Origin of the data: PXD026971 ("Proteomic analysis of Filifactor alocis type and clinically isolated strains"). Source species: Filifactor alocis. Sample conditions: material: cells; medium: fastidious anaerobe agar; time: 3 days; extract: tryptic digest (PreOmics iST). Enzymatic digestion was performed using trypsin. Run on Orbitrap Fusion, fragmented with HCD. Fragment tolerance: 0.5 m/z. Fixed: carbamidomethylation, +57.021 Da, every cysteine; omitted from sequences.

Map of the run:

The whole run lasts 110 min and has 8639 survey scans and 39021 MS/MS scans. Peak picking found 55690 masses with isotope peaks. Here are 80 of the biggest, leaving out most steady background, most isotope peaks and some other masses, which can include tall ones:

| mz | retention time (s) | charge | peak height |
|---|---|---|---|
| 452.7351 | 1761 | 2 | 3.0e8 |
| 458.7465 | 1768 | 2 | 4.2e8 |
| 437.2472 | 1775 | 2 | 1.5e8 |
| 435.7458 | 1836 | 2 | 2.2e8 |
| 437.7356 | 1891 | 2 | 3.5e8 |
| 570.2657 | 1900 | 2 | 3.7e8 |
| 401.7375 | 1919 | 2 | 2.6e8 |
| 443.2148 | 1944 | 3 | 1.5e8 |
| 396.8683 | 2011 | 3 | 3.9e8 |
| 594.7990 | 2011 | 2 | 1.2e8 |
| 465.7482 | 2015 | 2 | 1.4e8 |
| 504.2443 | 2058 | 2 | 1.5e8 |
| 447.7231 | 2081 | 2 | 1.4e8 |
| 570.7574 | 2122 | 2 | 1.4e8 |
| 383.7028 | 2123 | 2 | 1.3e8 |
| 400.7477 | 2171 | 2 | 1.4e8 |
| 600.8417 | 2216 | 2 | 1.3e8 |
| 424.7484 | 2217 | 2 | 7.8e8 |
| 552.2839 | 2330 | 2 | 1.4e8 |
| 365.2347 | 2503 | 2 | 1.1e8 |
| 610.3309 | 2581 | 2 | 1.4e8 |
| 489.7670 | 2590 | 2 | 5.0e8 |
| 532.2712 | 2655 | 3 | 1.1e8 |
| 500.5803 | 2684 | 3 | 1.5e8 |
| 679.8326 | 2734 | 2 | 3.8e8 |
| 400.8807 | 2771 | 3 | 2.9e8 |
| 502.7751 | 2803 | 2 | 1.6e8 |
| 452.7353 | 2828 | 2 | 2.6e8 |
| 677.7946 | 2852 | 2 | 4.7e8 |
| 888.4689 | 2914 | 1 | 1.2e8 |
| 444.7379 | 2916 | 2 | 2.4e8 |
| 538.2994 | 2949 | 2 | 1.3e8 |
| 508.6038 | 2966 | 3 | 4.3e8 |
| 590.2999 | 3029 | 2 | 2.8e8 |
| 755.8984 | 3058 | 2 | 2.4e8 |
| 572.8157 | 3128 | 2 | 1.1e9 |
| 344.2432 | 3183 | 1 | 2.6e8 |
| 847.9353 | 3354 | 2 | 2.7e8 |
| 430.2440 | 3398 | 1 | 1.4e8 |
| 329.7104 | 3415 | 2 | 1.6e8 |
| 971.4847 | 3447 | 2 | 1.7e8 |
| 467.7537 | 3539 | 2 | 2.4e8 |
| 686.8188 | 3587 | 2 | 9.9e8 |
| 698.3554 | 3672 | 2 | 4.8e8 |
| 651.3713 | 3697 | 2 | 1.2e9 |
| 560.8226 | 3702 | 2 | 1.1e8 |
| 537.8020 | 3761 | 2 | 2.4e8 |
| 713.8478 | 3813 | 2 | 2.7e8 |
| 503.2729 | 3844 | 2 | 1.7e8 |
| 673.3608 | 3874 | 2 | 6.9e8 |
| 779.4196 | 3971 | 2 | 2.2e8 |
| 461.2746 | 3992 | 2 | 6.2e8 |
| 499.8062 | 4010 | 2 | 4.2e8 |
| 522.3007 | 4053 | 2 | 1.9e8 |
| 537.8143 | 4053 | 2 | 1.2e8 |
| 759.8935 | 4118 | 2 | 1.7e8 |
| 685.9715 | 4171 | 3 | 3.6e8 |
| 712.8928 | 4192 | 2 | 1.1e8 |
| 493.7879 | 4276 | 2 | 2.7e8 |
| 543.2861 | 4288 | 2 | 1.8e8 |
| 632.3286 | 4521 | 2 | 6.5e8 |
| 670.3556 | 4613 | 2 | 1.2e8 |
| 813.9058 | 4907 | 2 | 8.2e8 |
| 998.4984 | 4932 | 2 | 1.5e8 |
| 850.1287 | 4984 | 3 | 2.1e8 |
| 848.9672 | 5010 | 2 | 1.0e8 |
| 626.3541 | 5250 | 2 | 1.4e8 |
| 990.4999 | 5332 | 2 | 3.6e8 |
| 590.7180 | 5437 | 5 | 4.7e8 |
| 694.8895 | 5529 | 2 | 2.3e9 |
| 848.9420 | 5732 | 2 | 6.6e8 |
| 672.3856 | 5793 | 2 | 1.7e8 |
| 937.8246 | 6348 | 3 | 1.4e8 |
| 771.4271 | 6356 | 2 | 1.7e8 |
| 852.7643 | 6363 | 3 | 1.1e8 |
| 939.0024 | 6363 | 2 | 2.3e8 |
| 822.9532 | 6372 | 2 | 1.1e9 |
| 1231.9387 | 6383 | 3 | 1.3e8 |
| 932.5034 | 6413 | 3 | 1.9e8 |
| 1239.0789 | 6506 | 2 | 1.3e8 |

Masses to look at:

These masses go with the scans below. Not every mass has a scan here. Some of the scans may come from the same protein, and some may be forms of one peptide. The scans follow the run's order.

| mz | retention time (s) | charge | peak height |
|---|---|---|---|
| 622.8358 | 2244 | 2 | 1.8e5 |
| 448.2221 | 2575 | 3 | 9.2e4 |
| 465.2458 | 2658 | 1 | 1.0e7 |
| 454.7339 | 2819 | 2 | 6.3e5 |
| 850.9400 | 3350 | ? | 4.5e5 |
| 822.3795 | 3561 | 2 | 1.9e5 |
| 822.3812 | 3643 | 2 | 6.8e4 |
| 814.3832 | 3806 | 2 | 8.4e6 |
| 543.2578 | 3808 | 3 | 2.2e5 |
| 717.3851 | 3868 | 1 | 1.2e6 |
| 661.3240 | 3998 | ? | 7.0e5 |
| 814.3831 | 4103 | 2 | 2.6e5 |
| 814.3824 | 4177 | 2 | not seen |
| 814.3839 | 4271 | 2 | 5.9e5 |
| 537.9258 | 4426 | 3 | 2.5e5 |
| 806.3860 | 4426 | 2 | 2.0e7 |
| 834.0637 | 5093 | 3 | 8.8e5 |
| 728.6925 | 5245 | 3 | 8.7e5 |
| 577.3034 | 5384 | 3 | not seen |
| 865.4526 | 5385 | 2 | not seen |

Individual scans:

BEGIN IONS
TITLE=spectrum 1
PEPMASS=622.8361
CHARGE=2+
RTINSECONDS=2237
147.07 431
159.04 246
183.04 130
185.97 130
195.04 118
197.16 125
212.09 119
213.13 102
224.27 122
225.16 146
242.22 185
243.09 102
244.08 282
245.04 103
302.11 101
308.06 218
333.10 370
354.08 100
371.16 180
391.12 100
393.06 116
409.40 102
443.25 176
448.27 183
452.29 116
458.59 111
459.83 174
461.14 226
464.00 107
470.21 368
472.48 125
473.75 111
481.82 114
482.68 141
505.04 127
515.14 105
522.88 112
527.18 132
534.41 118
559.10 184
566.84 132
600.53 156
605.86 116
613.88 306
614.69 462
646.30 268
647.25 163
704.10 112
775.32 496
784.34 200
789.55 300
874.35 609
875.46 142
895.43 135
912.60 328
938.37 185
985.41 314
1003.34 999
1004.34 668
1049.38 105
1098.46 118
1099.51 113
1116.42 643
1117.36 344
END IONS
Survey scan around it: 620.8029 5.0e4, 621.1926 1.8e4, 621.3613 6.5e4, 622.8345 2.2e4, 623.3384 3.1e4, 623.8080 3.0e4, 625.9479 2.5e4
Candidate peptides:
1. KLEVEGQQWK (99%)
Protein: TFIIB-type zinc ribbon-containing protein (HMPREF0389_01375, D6GTD7)
Peak annotations: y1 = 147.07; imm W = 159.04; b2-NH3 = 225.16; b2 = 242.22; y2 = 333.10; b3-NH3 = 354.08; b3 = 371.16; y3-H2O = 443.25; b4-H2O = 452.29; y3 = 461.14; b4 = 470.21; prec-H2O++ = 613.88; prec-NH3++ = 614.69; y5 = 646.30; y6 = 775.32; b7 = 784.34; y7 = 874.35; y7 isotope = 875.46; b8-NH3 = 895.43; y8 = 1003.34; y8 isotope = 1004.34; b9 = 1098.46; y9 = 1116.42; y9 isotope = 1117.36

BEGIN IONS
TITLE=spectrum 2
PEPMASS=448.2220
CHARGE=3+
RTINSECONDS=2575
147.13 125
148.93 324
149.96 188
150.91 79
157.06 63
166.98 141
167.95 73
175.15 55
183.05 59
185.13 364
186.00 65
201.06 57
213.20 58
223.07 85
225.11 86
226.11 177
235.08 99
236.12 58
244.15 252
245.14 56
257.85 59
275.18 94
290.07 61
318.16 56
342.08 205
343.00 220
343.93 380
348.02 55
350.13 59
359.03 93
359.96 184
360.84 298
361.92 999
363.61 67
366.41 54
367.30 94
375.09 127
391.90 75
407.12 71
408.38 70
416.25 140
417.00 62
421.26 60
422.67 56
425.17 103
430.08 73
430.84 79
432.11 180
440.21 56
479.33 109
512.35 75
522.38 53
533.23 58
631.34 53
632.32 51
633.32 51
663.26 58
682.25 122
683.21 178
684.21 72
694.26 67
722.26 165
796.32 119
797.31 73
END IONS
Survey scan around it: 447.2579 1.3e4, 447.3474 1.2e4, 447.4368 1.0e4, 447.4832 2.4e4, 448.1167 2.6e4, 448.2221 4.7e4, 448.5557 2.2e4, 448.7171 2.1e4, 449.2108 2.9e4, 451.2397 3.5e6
Candidate peptides:
1. ETM(ox)GSVPIHMPK (80%)
2. anything else (20%)
Protein: TFIIB-type zinc ribbon-containing protein (HMPREF0389_01375, D6GTD7), if the peptide is right
Peak annotations: y1 = 147.13; y2-H2O = 226.11; y2 = 244.15; a3 = 350.13; b7++ or b3-H2O = 359.96; y6++ = 361.92; y3 = 375.09; b8++ = 416.25; y4 = 512.35; y6 = 722.26

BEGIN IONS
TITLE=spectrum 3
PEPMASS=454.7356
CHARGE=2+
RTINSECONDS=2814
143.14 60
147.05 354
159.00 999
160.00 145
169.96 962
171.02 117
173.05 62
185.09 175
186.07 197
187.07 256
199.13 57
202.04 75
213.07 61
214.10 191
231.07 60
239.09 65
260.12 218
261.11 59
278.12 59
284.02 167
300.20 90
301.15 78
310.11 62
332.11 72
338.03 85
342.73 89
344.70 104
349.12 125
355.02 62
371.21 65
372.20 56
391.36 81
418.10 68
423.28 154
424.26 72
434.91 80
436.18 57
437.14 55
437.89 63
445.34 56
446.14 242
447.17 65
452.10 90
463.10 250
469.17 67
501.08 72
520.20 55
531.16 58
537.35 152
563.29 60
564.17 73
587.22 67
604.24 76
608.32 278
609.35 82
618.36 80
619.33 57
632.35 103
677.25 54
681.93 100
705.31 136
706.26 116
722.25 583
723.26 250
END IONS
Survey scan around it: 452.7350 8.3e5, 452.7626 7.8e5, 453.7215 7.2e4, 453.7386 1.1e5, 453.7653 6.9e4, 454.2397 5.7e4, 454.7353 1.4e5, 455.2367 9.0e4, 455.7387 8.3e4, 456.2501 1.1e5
Candidate peptides:
1. WNANYLK (99%)
Protein: TFIIB-type zinc ribbon-containing protein (HMPREF0389_01375, D6GTD7)
Peak annotations: y1 = 147.05; y2 = 260.12; b2-NH3 = 284.02; b2 = 301.15; b3-NH3 = 355.02; y3 = 423.28; b4-NH3 = 469.17; y4-NH3 = 520.20; y4 = 537.35; y5 = 608.32; y5 isotope = 609.35; y6-NH3 = 705.31; y6 = 722.25; y6 isotope = 723.26

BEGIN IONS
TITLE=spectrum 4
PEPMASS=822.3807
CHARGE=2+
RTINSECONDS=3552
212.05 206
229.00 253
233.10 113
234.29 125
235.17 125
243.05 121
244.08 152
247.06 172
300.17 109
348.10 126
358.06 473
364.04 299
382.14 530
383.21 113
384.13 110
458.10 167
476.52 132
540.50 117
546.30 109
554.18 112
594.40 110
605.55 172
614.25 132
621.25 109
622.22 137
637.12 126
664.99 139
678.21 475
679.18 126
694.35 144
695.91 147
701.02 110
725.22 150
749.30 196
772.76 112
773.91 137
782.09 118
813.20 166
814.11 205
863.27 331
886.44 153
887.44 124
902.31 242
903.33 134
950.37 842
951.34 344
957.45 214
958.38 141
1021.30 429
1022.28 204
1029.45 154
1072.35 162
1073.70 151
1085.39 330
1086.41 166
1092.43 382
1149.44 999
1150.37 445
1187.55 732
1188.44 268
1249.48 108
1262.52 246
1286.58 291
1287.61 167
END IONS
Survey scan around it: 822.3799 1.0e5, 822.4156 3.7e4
Candidate peptides:
1. FSM(ox)IGAASNAGGEM(ox)LR (99%)
Protein: N-acetyl-gamma-glutamyl-phosphate reductase (argC, D6GTX7)
Peak annotations: b2 = 235.17; b3-H2O = 364.04; b3 = 382.14; b3 isotope = 383.21; y5 = 621.25; y6 = 678.21; y6 isotope = 679.18; b7 = 694.35; y7 = 749.30; prec-H2O++ = 813.20; y8 = 863.27; y9 = 950.37; y9 isotope = 951.34; y10 = 1021.30; y10 isotope = 1022.28; y11 = 1092.43; y12 = 1149.44; y12 isotope = 1150.37; y13 = 1262.52

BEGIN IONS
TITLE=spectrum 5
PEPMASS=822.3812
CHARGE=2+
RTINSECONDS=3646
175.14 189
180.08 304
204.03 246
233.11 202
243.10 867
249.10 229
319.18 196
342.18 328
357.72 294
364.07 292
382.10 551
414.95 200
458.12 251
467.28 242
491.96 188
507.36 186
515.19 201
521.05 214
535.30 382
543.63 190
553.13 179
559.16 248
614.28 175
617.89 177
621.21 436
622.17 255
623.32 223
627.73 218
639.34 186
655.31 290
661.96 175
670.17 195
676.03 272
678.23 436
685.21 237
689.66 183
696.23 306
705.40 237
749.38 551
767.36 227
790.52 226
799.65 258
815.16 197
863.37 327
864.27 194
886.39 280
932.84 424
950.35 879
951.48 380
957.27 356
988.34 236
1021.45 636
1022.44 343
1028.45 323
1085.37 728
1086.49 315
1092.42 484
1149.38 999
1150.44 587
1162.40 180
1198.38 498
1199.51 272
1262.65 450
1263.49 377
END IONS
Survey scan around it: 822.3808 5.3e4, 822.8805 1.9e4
The same precursor as scan 4, but 2 min later. Shared peaks include that scan's y6, y7, y8, y9, y10, y11, y12 and y13.
Candidate peptides:
1. FSM(ox)IGAASNAGGEM(ox)LR (99%)
Protein: N-acetyl-gamma-glutamyl-phosphate reductase (argC, D6GTX7)
Peak annotations: y1 = 175.14; b3-H2O = 364.07; b3 = 382.10; y5 = 621.21; y6 = 678.23; y14++ = 705.40; y7 = 749.38; y8 = 863.37; y8 isotope = 864.27; y9 = 950.35; y9 isotope = 951.48; y10 = 1021.45; y10 isotope = 1022.44; y11 = 1092.42; y12 = 1149.38; y12 isotope = 1150.44; y13 = 1262.65; y13 isotope = 1263.49

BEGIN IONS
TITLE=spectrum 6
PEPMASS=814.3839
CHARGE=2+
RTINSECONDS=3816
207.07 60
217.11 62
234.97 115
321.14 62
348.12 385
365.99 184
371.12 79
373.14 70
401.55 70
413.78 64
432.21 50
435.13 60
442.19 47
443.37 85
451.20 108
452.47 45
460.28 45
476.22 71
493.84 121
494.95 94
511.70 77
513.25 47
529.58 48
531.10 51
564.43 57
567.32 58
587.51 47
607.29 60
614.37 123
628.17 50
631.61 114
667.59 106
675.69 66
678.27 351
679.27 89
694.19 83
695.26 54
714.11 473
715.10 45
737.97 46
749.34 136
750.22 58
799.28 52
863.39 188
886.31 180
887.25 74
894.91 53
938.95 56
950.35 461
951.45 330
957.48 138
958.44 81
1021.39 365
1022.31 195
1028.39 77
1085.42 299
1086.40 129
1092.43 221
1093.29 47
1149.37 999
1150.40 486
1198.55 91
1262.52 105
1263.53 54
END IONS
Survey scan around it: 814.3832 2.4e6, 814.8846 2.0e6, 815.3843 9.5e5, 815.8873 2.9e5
Against scan 4, this peptide measures about 15.99 Da lighter. Recurring here: scan 4's b2, y7, y8, y9, y10, y11, y12 and y13. Shifted by that mass: that scan's b3 to 365.99.
Candidate peptides:
1. FSMIGAASNAGGEM(ox)LR (99%)
Protein: N-acetyl-gamma-glutamyl-phosphate reductase (argC, D6GTX7)
Peak annotations: a2 = 207.07; b2-H2O = 217.11; b2 = 234.97; b3-H2O = 348.12; b3 = 365.99; y8++ = 432.21; y3 = 435.13; a4 = 451.20; b6 = 607.29; y13++ = 631.61; y6 or b7 = 678.27; y7 = 749.34; y7 isotope = 750.22; y8 = 863.39; y9 = 950.35; y9 isotope = 951.45; y10 = 1021.39; y10 isotope = 1022.31; y11 = 1092.43; y11 isotope = 1093.29; y12 = 1149.37; y12 isotope = 1150.40; y13 = 1262.52; y13 isotope = 1263.53

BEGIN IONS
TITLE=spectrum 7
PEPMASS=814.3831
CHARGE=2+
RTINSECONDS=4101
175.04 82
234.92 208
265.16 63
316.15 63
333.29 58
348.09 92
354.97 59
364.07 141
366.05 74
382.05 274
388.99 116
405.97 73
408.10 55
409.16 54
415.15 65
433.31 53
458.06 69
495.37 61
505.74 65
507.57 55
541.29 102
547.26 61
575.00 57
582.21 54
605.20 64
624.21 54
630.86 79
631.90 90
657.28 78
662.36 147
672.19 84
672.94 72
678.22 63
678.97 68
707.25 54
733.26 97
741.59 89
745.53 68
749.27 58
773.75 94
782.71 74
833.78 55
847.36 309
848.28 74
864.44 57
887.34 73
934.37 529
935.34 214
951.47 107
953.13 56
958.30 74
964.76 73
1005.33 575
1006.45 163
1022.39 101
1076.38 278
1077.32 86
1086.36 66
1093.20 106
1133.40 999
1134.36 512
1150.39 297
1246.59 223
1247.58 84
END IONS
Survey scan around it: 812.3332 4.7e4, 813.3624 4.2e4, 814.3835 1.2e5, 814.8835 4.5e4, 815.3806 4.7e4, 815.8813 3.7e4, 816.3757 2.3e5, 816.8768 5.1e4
Against scan 4, this peptide measures about 16.00 Da lighter. The peaks in common include that scan's b2 and b3. Moved by the same mass: that scan's y6 to 662.36, y7 to 733.26, y8 to 847.36, y9 to 934.37, y10 to 1005.33.
Candidate peptides:
1. FSM(ox)IGAASNAGGEMLR (99%)
Protein: N-acetyl-gamma-glutamyl-phosphate reductase (argC, D6GTX7)
Peak annotations: y1 = 175.04; b2 = 234.92; b3-H2O = 364.07; b3 = 382.05; y6 = 662.36; y7 = 733.26; y8 = 847.36; y8 isotope = 848.28; y9 = 934.37; y9 isotope = 935.34; y10 = 1005.33; y10 isotope = 1006.45; y11 = 1076.38; y11 isotope = 1077.32; y12 = 1133.40; y12 isotope = 1134.36; y13 = 1246.59; y13 isotope = 1247.58

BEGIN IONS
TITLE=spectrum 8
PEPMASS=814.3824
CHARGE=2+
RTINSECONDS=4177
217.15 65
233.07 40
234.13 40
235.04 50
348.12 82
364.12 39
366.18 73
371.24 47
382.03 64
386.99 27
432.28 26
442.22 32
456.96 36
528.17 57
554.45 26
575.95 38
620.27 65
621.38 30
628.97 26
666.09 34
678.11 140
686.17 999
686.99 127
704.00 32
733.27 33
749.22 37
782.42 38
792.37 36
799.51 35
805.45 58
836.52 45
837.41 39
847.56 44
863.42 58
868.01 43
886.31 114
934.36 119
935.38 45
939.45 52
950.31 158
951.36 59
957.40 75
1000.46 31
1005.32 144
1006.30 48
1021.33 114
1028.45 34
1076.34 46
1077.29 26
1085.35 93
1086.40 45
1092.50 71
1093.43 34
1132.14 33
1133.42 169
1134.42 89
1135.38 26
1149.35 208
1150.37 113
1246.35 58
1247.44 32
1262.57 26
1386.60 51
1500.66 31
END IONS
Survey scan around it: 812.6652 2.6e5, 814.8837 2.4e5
The same precursor as scan 6, but 6 min later. Shared peaks include that scan's b3, y7, y8, y8++, y10, y11, y12 and y13.
Candidate peptides:
1. FSMIGAASNAGGEM(ox)LR (99%)
Protein: N-acetyl-gamma-glutamyl-phosphate reductase (argC, D6GTX7)
Peak annotations: b2-H2O = 217.15; b2 = 235.04; b3-H2O = 348.12; b3 = 366.18; y8++ = 432.28; y6 or b7 = 678.11; y7 = 749.22; prec-H2O++ = 805.45; y8 = 863.42; y9 or b10 = 950.31; y10 = 1021.33; y11 = 1092.50; y11 isotope = 1093.43; y12 = 1149.35; y12 isotope = 1150.37; y13 = 1262.57

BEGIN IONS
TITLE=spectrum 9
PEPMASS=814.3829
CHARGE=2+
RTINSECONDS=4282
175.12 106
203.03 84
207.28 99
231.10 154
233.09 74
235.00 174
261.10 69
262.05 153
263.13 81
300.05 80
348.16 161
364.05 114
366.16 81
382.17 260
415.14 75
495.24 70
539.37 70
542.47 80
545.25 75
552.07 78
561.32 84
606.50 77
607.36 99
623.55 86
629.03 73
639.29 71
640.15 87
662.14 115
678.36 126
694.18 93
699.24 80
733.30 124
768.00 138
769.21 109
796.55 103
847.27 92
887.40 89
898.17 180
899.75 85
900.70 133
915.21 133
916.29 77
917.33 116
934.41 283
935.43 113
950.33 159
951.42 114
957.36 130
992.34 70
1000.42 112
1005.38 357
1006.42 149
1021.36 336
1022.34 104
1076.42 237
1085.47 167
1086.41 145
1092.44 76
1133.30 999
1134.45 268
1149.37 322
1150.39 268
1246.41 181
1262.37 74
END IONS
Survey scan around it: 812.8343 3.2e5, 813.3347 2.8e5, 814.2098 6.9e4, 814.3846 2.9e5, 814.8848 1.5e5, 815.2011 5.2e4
Same precursor as scan 7, but 3 min later. Recurring here: that scan's y6, y7, y8, y9, y10, y11, y12 and y13.
Candidate peptides:
1. FSM(ox)IGAASNAGGEMLR (99%)
Protein: N-acetyl-gamma-glutamyl-phosphate reductase (argC, D6GTX7)
Peak annotations: y1 = 175.12; b2 = 235.00; b3-H2O = 364.05; b3 = 382.17; y8-H2O++ = 415.14; b4 = 495.24; b5 = 552.07; y6 = 662.14; b7 = 694.18; y7 = 733.30; y8 = 847.27; y9-NH3 = 917.33; y9 = 934.41; y9 isotope = 935.43; y10 = 1005.38; y10 isotope = 1006.42; y11 = 1076.42; y12 = 1133.30; y12 isotope = 1134.45; y13 = 1246.41

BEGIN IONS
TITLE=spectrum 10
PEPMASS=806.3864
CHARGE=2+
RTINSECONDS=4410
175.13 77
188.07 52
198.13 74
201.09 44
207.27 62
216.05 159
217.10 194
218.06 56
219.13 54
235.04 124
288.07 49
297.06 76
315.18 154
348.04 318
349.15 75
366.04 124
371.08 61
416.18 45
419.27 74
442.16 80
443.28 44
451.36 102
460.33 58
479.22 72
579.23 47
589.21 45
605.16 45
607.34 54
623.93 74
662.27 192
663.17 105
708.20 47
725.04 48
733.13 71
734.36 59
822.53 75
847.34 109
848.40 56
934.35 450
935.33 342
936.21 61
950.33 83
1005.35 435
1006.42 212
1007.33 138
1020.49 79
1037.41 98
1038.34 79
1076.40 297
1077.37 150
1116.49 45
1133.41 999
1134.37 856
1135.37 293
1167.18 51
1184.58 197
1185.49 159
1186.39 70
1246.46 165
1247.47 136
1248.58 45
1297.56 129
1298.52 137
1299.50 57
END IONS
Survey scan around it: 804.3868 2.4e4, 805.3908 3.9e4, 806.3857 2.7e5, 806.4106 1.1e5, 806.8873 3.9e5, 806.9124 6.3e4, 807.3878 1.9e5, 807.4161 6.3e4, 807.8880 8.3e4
Against scan 8, this peptide measures about 15.99 Da lighter. Recurring here: that scan's b2 and b3. Shifted by that mass: that scan's y8 to 847.34, y10 to 1005.35, y11 to 1076.40, y12 to 1133.41, y13 to 1246.46.
Candidate peptides:
1. FSMIGAASNAGGEMLR (99%)
Protein: N-acetyl-gamma-glutamyl-phosphate reductase (argC, D6GTX7)
Peak annotations: y1 = 175.13; b2-H2O = 217.10; b2 = 235.04; y2 = 288.07; b3-H2O = 348.04; b3 = 366.04; y3 = 419.27; b4 = 479.22; a6 = 579.23; b6-H2O = 589.21; y5 = 605.16; y13++ = 623.93; y6 = 662.27; y6 isotope = 663.17; y8 = 847.34; y8 isotope = 848.40; y9 = 934.35; y9 isotope = 935.33; b10 = 950.33; y10 = 1005.35; y10 isotope = 1006.42; y11 = 1076.40; y11 isotope = 1077.37; y12-NH3 = 1116.49; y12 = 1133.41; y12 isotope = 1134.37; y13 = 1246.46; y13 isotope = 1247.47

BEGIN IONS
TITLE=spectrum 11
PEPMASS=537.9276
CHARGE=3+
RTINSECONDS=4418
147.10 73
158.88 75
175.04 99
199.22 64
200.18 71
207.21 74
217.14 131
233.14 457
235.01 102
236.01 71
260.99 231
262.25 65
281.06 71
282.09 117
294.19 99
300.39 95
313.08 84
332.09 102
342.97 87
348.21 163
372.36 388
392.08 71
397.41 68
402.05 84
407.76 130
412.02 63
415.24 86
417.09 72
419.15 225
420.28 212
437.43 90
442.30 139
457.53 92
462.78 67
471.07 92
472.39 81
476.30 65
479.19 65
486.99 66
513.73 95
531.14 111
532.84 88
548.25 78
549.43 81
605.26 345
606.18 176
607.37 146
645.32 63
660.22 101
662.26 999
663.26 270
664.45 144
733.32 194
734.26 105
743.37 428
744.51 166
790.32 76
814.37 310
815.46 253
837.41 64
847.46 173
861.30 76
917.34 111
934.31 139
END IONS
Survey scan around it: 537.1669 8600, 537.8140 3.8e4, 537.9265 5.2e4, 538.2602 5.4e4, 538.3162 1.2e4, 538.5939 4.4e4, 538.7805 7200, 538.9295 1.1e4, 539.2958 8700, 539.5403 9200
Same neutral mass as scan 10, in a different charge state and at about the same time. The peaks in common include scan 10's b2, b4, y1, y3, y5, y6, y8 and y9.
Candidate peptides:
1. FSMIGAASNAGGEMLR (99%)
Protein: N-acetyl-gamma-glutamyl-phosphate reductase (argC, D6GTX7)
Peak annotations: y1 = 175.04; a2 = 207.21; b2-H2O = 217.14; b2 = 235.01; y3 = 419.15; b4 = 479.19; b12++ = 532.84; y4 = 548.25; y5 = 605.26; y5 isotope = 606.18; y6-NH3 = 645.32; b7-H2O = 660.22; y6 = 662.26; y6 isotope = 663.26; y7 = 733.32; y7 isotope = 734.26; y8 = 847.46; b9-H2O = 861.30; y9-NH3 = 917.34; y9 = 934.31

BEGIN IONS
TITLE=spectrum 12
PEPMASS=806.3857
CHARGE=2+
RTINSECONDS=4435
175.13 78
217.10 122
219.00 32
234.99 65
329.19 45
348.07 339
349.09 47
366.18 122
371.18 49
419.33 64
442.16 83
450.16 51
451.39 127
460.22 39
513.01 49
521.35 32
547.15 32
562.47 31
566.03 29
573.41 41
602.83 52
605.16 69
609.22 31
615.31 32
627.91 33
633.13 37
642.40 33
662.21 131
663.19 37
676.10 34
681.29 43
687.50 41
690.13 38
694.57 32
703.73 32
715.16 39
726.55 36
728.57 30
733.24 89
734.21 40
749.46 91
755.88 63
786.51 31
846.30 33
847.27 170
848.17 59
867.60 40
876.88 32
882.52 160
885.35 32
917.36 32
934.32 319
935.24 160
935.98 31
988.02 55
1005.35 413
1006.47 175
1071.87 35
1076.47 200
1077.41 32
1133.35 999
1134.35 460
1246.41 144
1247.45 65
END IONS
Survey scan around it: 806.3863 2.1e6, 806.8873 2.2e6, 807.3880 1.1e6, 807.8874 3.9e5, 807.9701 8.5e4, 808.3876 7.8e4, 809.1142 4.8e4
Same precursor as scan 10 and at about the same time. The peaks in common include that scan's y5, y6, y8, y9, y10, y11, y12 and y13.
Candidate peptides:
1. FSMIGAASNAGGEMLR (99%)
Protein: N-acetyl-gamma-glutamyl-phosphate reductase (argC, D6GTX7)
Peak annotations: y1 = 175.13; b2-H2O = 217.10; b2 = 234.99; b3-H2O = 348.07; b3 = 366.18; y5 = 605.16; y6 = 662.21; y6 isotope = 663.19; y7-H2O = 715.16; y7 = 733.24; y7 isotope = 734.21; y8 = 847.27; y8 isotope = 848.17; y9-NH3 = 917.36; y9 = 934.32; y9 isotope = 935.24; y10 = 1005.35; y10 isotope = 1006.47; y11 = 1076.47; y11 isotope = 1077.41; y12 = 1133.35; y12 isotope = 1134.35; y13 = 1246.41; y13 isotope = 1247.45

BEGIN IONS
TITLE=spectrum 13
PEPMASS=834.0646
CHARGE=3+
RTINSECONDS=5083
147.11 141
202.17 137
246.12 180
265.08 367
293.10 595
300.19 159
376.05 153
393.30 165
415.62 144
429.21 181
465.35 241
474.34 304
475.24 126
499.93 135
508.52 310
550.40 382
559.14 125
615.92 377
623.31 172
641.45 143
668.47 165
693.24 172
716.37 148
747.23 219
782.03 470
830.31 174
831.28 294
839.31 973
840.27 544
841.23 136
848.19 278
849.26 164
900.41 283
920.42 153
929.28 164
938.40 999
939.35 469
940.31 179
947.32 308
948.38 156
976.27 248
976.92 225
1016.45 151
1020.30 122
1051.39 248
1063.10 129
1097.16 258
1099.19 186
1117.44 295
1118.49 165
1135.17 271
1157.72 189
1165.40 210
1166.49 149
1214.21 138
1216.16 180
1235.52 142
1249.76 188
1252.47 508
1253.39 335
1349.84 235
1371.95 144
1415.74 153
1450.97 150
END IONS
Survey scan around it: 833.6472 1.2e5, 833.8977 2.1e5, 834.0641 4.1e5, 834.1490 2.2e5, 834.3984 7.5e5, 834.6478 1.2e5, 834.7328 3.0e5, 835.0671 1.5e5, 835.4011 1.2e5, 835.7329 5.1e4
Candidate peptides:
1. HSYETETVSTLSNLVSEDDFVK (99%)
Protein: TFIIB-type zinc ribbon-containing protein (HMPREF0389_01375, D6GTD7)
Peak annotations: y1 = 147.11; y2 = 246.12; b8++ = 474.34; b11-H2O++ = 615.92; y5 = 623.31; b12++ = 668.47; b13-H2O++ = 716.37; b6 = 747.23; b14++ = 782.03; b7-H2O = 830.31; b15++ = 831.28; y7 = 839.31; y7 isotope = 840.27; b7 = 848.19; b7 isotope = 849.26; y8-H2O = 920.42; b8-H2O = 929.28; y8 = 938.40; b8 = 947.32; b8 isotope = 948.38; y9 = 1051.39; b10-H2O = 1117.44; b10-H2O isotope = 1118.49; y10 = 1165.40; y10 isotope = 1166.49; y11-NH3 = 1235.52; y11 = 1252.47; y11 isotope = 1253.39

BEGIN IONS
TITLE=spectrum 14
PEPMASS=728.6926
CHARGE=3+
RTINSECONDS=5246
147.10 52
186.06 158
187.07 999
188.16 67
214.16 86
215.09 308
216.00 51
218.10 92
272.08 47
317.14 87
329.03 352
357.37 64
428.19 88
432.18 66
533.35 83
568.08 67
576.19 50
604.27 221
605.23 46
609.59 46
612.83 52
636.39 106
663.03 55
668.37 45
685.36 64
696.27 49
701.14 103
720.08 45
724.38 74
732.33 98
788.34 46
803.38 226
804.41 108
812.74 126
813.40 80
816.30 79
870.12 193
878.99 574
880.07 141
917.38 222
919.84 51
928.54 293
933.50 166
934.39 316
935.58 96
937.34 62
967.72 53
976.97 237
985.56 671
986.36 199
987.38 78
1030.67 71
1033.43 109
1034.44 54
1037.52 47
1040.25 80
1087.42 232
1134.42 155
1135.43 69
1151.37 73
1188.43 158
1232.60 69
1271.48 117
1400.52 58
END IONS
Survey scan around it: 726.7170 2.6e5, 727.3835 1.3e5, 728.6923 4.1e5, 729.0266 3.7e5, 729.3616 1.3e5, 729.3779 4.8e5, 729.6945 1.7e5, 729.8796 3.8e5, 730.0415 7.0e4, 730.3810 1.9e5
Candidate peptides:
1. DVNVDQLEHTVMAQATDVAK (99%)
Protein: TFIIB-type zinc ribbon-containing protein (HMPREF0389_01375, D6GTD7)
Peak annotations: y1 = 147.10; a2 = 187.07; b2 = 215.09; y2 = 218.10; b5++ = 272.08; y3 = 317.14; b3 = 329.03; b4 = 428.19; y4 = 432.18; y5 = 533.35; b10++ = 576.19; y6 = 604.27; y6 isotope = 605.23; y12++ = 636.39; y13++ = 701.14; y7 = 732.33; y8 = 803.38; y8 isotope = 804.41; y16++ = 878.99; y9-NH3 = 917.38; y17++ = 928.54; y9 = 934.39; y9 isotope = 935.58; y18-NH3++ or y18-H2O++ = 976.97; y18++ = 985.56; y10 = 1033.43; y10 isotope = 1034.44; y11 = 1134.42; y11 isotope = 1135.43; b10 = 1151.37; b11-H2O = 1232.60; y12 = 1271.48; y13 = 1400.52

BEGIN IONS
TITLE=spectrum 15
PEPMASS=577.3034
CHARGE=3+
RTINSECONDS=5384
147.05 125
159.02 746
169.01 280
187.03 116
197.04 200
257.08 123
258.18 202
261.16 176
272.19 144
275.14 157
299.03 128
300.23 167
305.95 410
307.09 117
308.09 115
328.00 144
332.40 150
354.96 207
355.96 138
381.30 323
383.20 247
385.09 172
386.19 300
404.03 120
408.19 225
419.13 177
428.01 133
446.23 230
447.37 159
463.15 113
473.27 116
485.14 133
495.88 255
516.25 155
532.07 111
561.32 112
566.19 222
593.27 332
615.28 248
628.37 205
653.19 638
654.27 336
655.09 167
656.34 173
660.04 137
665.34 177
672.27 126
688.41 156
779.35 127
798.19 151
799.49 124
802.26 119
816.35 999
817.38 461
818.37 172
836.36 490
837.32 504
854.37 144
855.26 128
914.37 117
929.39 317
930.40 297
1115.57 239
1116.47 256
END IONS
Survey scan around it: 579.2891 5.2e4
Candidate peptides:
1. AAYLPVWLYSYQQK (99%)
Protein: TFIIB-type zinc ribbon-containing protein (HMPREF0389_01375, D6GTD7)
Peak annotations: y1 = 147.05; imm W = 159.02; y2-H2O = 257.08; y2 = 275.14; b3 = 305.95; b4 = 419.13; b5 = 516.25; y4 = 566.19; b6 = 615.28; y5 = 653.19; y5 isotope = 654.27; y10++ = 656.34; y6 = 816.35; y6 isotope = 817.38; b8 = 914.37; y7 = 929.39; y8 = 1115.57

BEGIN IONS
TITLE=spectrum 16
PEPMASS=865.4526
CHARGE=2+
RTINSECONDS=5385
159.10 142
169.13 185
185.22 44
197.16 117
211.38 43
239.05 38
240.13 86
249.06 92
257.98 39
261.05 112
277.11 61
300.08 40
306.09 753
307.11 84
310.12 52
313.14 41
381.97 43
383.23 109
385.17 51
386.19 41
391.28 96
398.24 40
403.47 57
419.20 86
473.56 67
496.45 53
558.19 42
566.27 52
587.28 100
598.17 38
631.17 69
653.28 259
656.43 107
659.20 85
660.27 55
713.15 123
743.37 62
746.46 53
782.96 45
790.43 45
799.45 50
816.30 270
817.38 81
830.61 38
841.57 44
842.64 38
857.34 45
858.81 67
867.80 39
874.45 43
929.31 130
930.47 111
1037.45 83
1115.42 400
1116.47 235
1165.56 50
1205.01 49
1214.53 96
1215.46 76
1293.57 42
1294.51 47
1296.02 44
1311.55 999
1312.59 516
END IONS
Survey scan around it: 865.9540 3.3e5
The same neutral mass as scan 15, in a different charge state and at about the same time. Shared peaks include scan 15's b3, b4, y4, y5, y6, y7, y8 and y10++.
Candidate peptides:
1. AAYLPVWLYSYQQK (99%)
Protein: TFIIB-type zinc ribbon-containing protein (HMPREF0389_01375, D6GTD7)
Peak annotations: imm W = 159.10; y2-NH3 = 257.98; b3 = 306.09; y3-H2O = 385.17; a4 = 391.28; b4 = 419.20; y8++ = 558.19; y4 = 566.27; a6 = 587.28; y5 = 653.28; y10++ = 656.43; y11++ = 713.15; y6 = 816.30; y6 isotope = 817.38; y7 = 929.31; y8 = 1115.42; y8 isotope = 1116.47; y9 = 1214.53; y9 isotope = 1215.46; y10-H2O = 1293.57; y10-NH3 = 1294.51; y10 = 1311.55; y10 isotope = 1312.59

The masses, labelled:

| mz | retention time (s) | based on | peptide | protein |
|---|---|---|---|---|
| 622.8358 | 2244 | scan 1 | KLEVEGQQWK | TFIIB-type zinc ribbon-containing protein (D6GTD7) |
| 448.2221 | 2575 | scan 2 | ETM(ox)GSVPIHMPK (uncertain) | TFIIB-type zinc ribbon-containing protein (D6GTD7), if the peptide is right |
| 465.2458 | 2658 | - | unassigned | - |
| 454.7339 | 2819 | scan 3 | WNANYLK | TFIIB-type zinc ribbon-containing protein (D6GTD7) |
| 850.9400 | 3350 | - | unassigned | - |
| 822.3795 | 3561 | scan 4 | FSM(ox)IGAASNAGGEM(ox)LR | argC |
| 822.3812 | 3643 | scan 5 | FSM(ox)IGAASNAGGEM(ox)LR | argC |
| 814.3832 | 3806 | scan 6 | FSMIGAASNAGGEM(ox)LR | argC |
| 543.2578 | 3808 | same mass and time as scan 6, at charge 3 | FSMIGAASNAGGEM(ox)LR | argC |
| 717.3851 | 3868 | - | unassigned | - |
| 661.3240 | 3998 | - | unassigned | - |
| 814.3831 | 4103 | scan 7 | FSM(ox)IGAASNAGGEMLR | argC |
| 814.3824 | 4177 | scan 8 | FSMIGAASNAGGEM(ox)LR | argC |
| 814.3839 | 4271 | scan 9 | FSM(ox)IGAASNAGGEMLR | argC |
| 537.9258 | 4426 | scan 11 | FSMIGAASNAGGEMLR | argC |
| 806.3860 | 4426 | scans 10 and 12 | FSMIGAASNAGGEMLR | argC |
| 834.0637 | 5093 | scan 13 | HSYETETVSTLSNLVSEDDFVK | TFIIB-type zinc ribbon-containing protein (D6GTD7) |
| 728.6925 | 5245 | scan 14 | DVNVDQLEHTVMAQATDVAK | TFIIB-type zinc ribbon-containing protein (D6GTD7) |
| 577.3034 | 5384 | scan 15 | AAYLPVWLYSYQQK | TFIIB-type zinc ribbon-containing protein (D6GTD7) |
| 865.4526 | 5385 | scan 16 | AAYLPVWLYSYQQK | TFIIB-type zinc ribbon-containing protein (D6GTD7) |

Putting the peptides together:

- Scans 1, 3, 13, 14, 15 and 16: 5 peptides of TFIIB-type zinc ribbon-containing protein (HMPREF0389_01375, D6GTD7). These scans cover residues 278-284, 292-311, 331-354 and 436-457 of its 478 residues. Scan 2 may belong here too.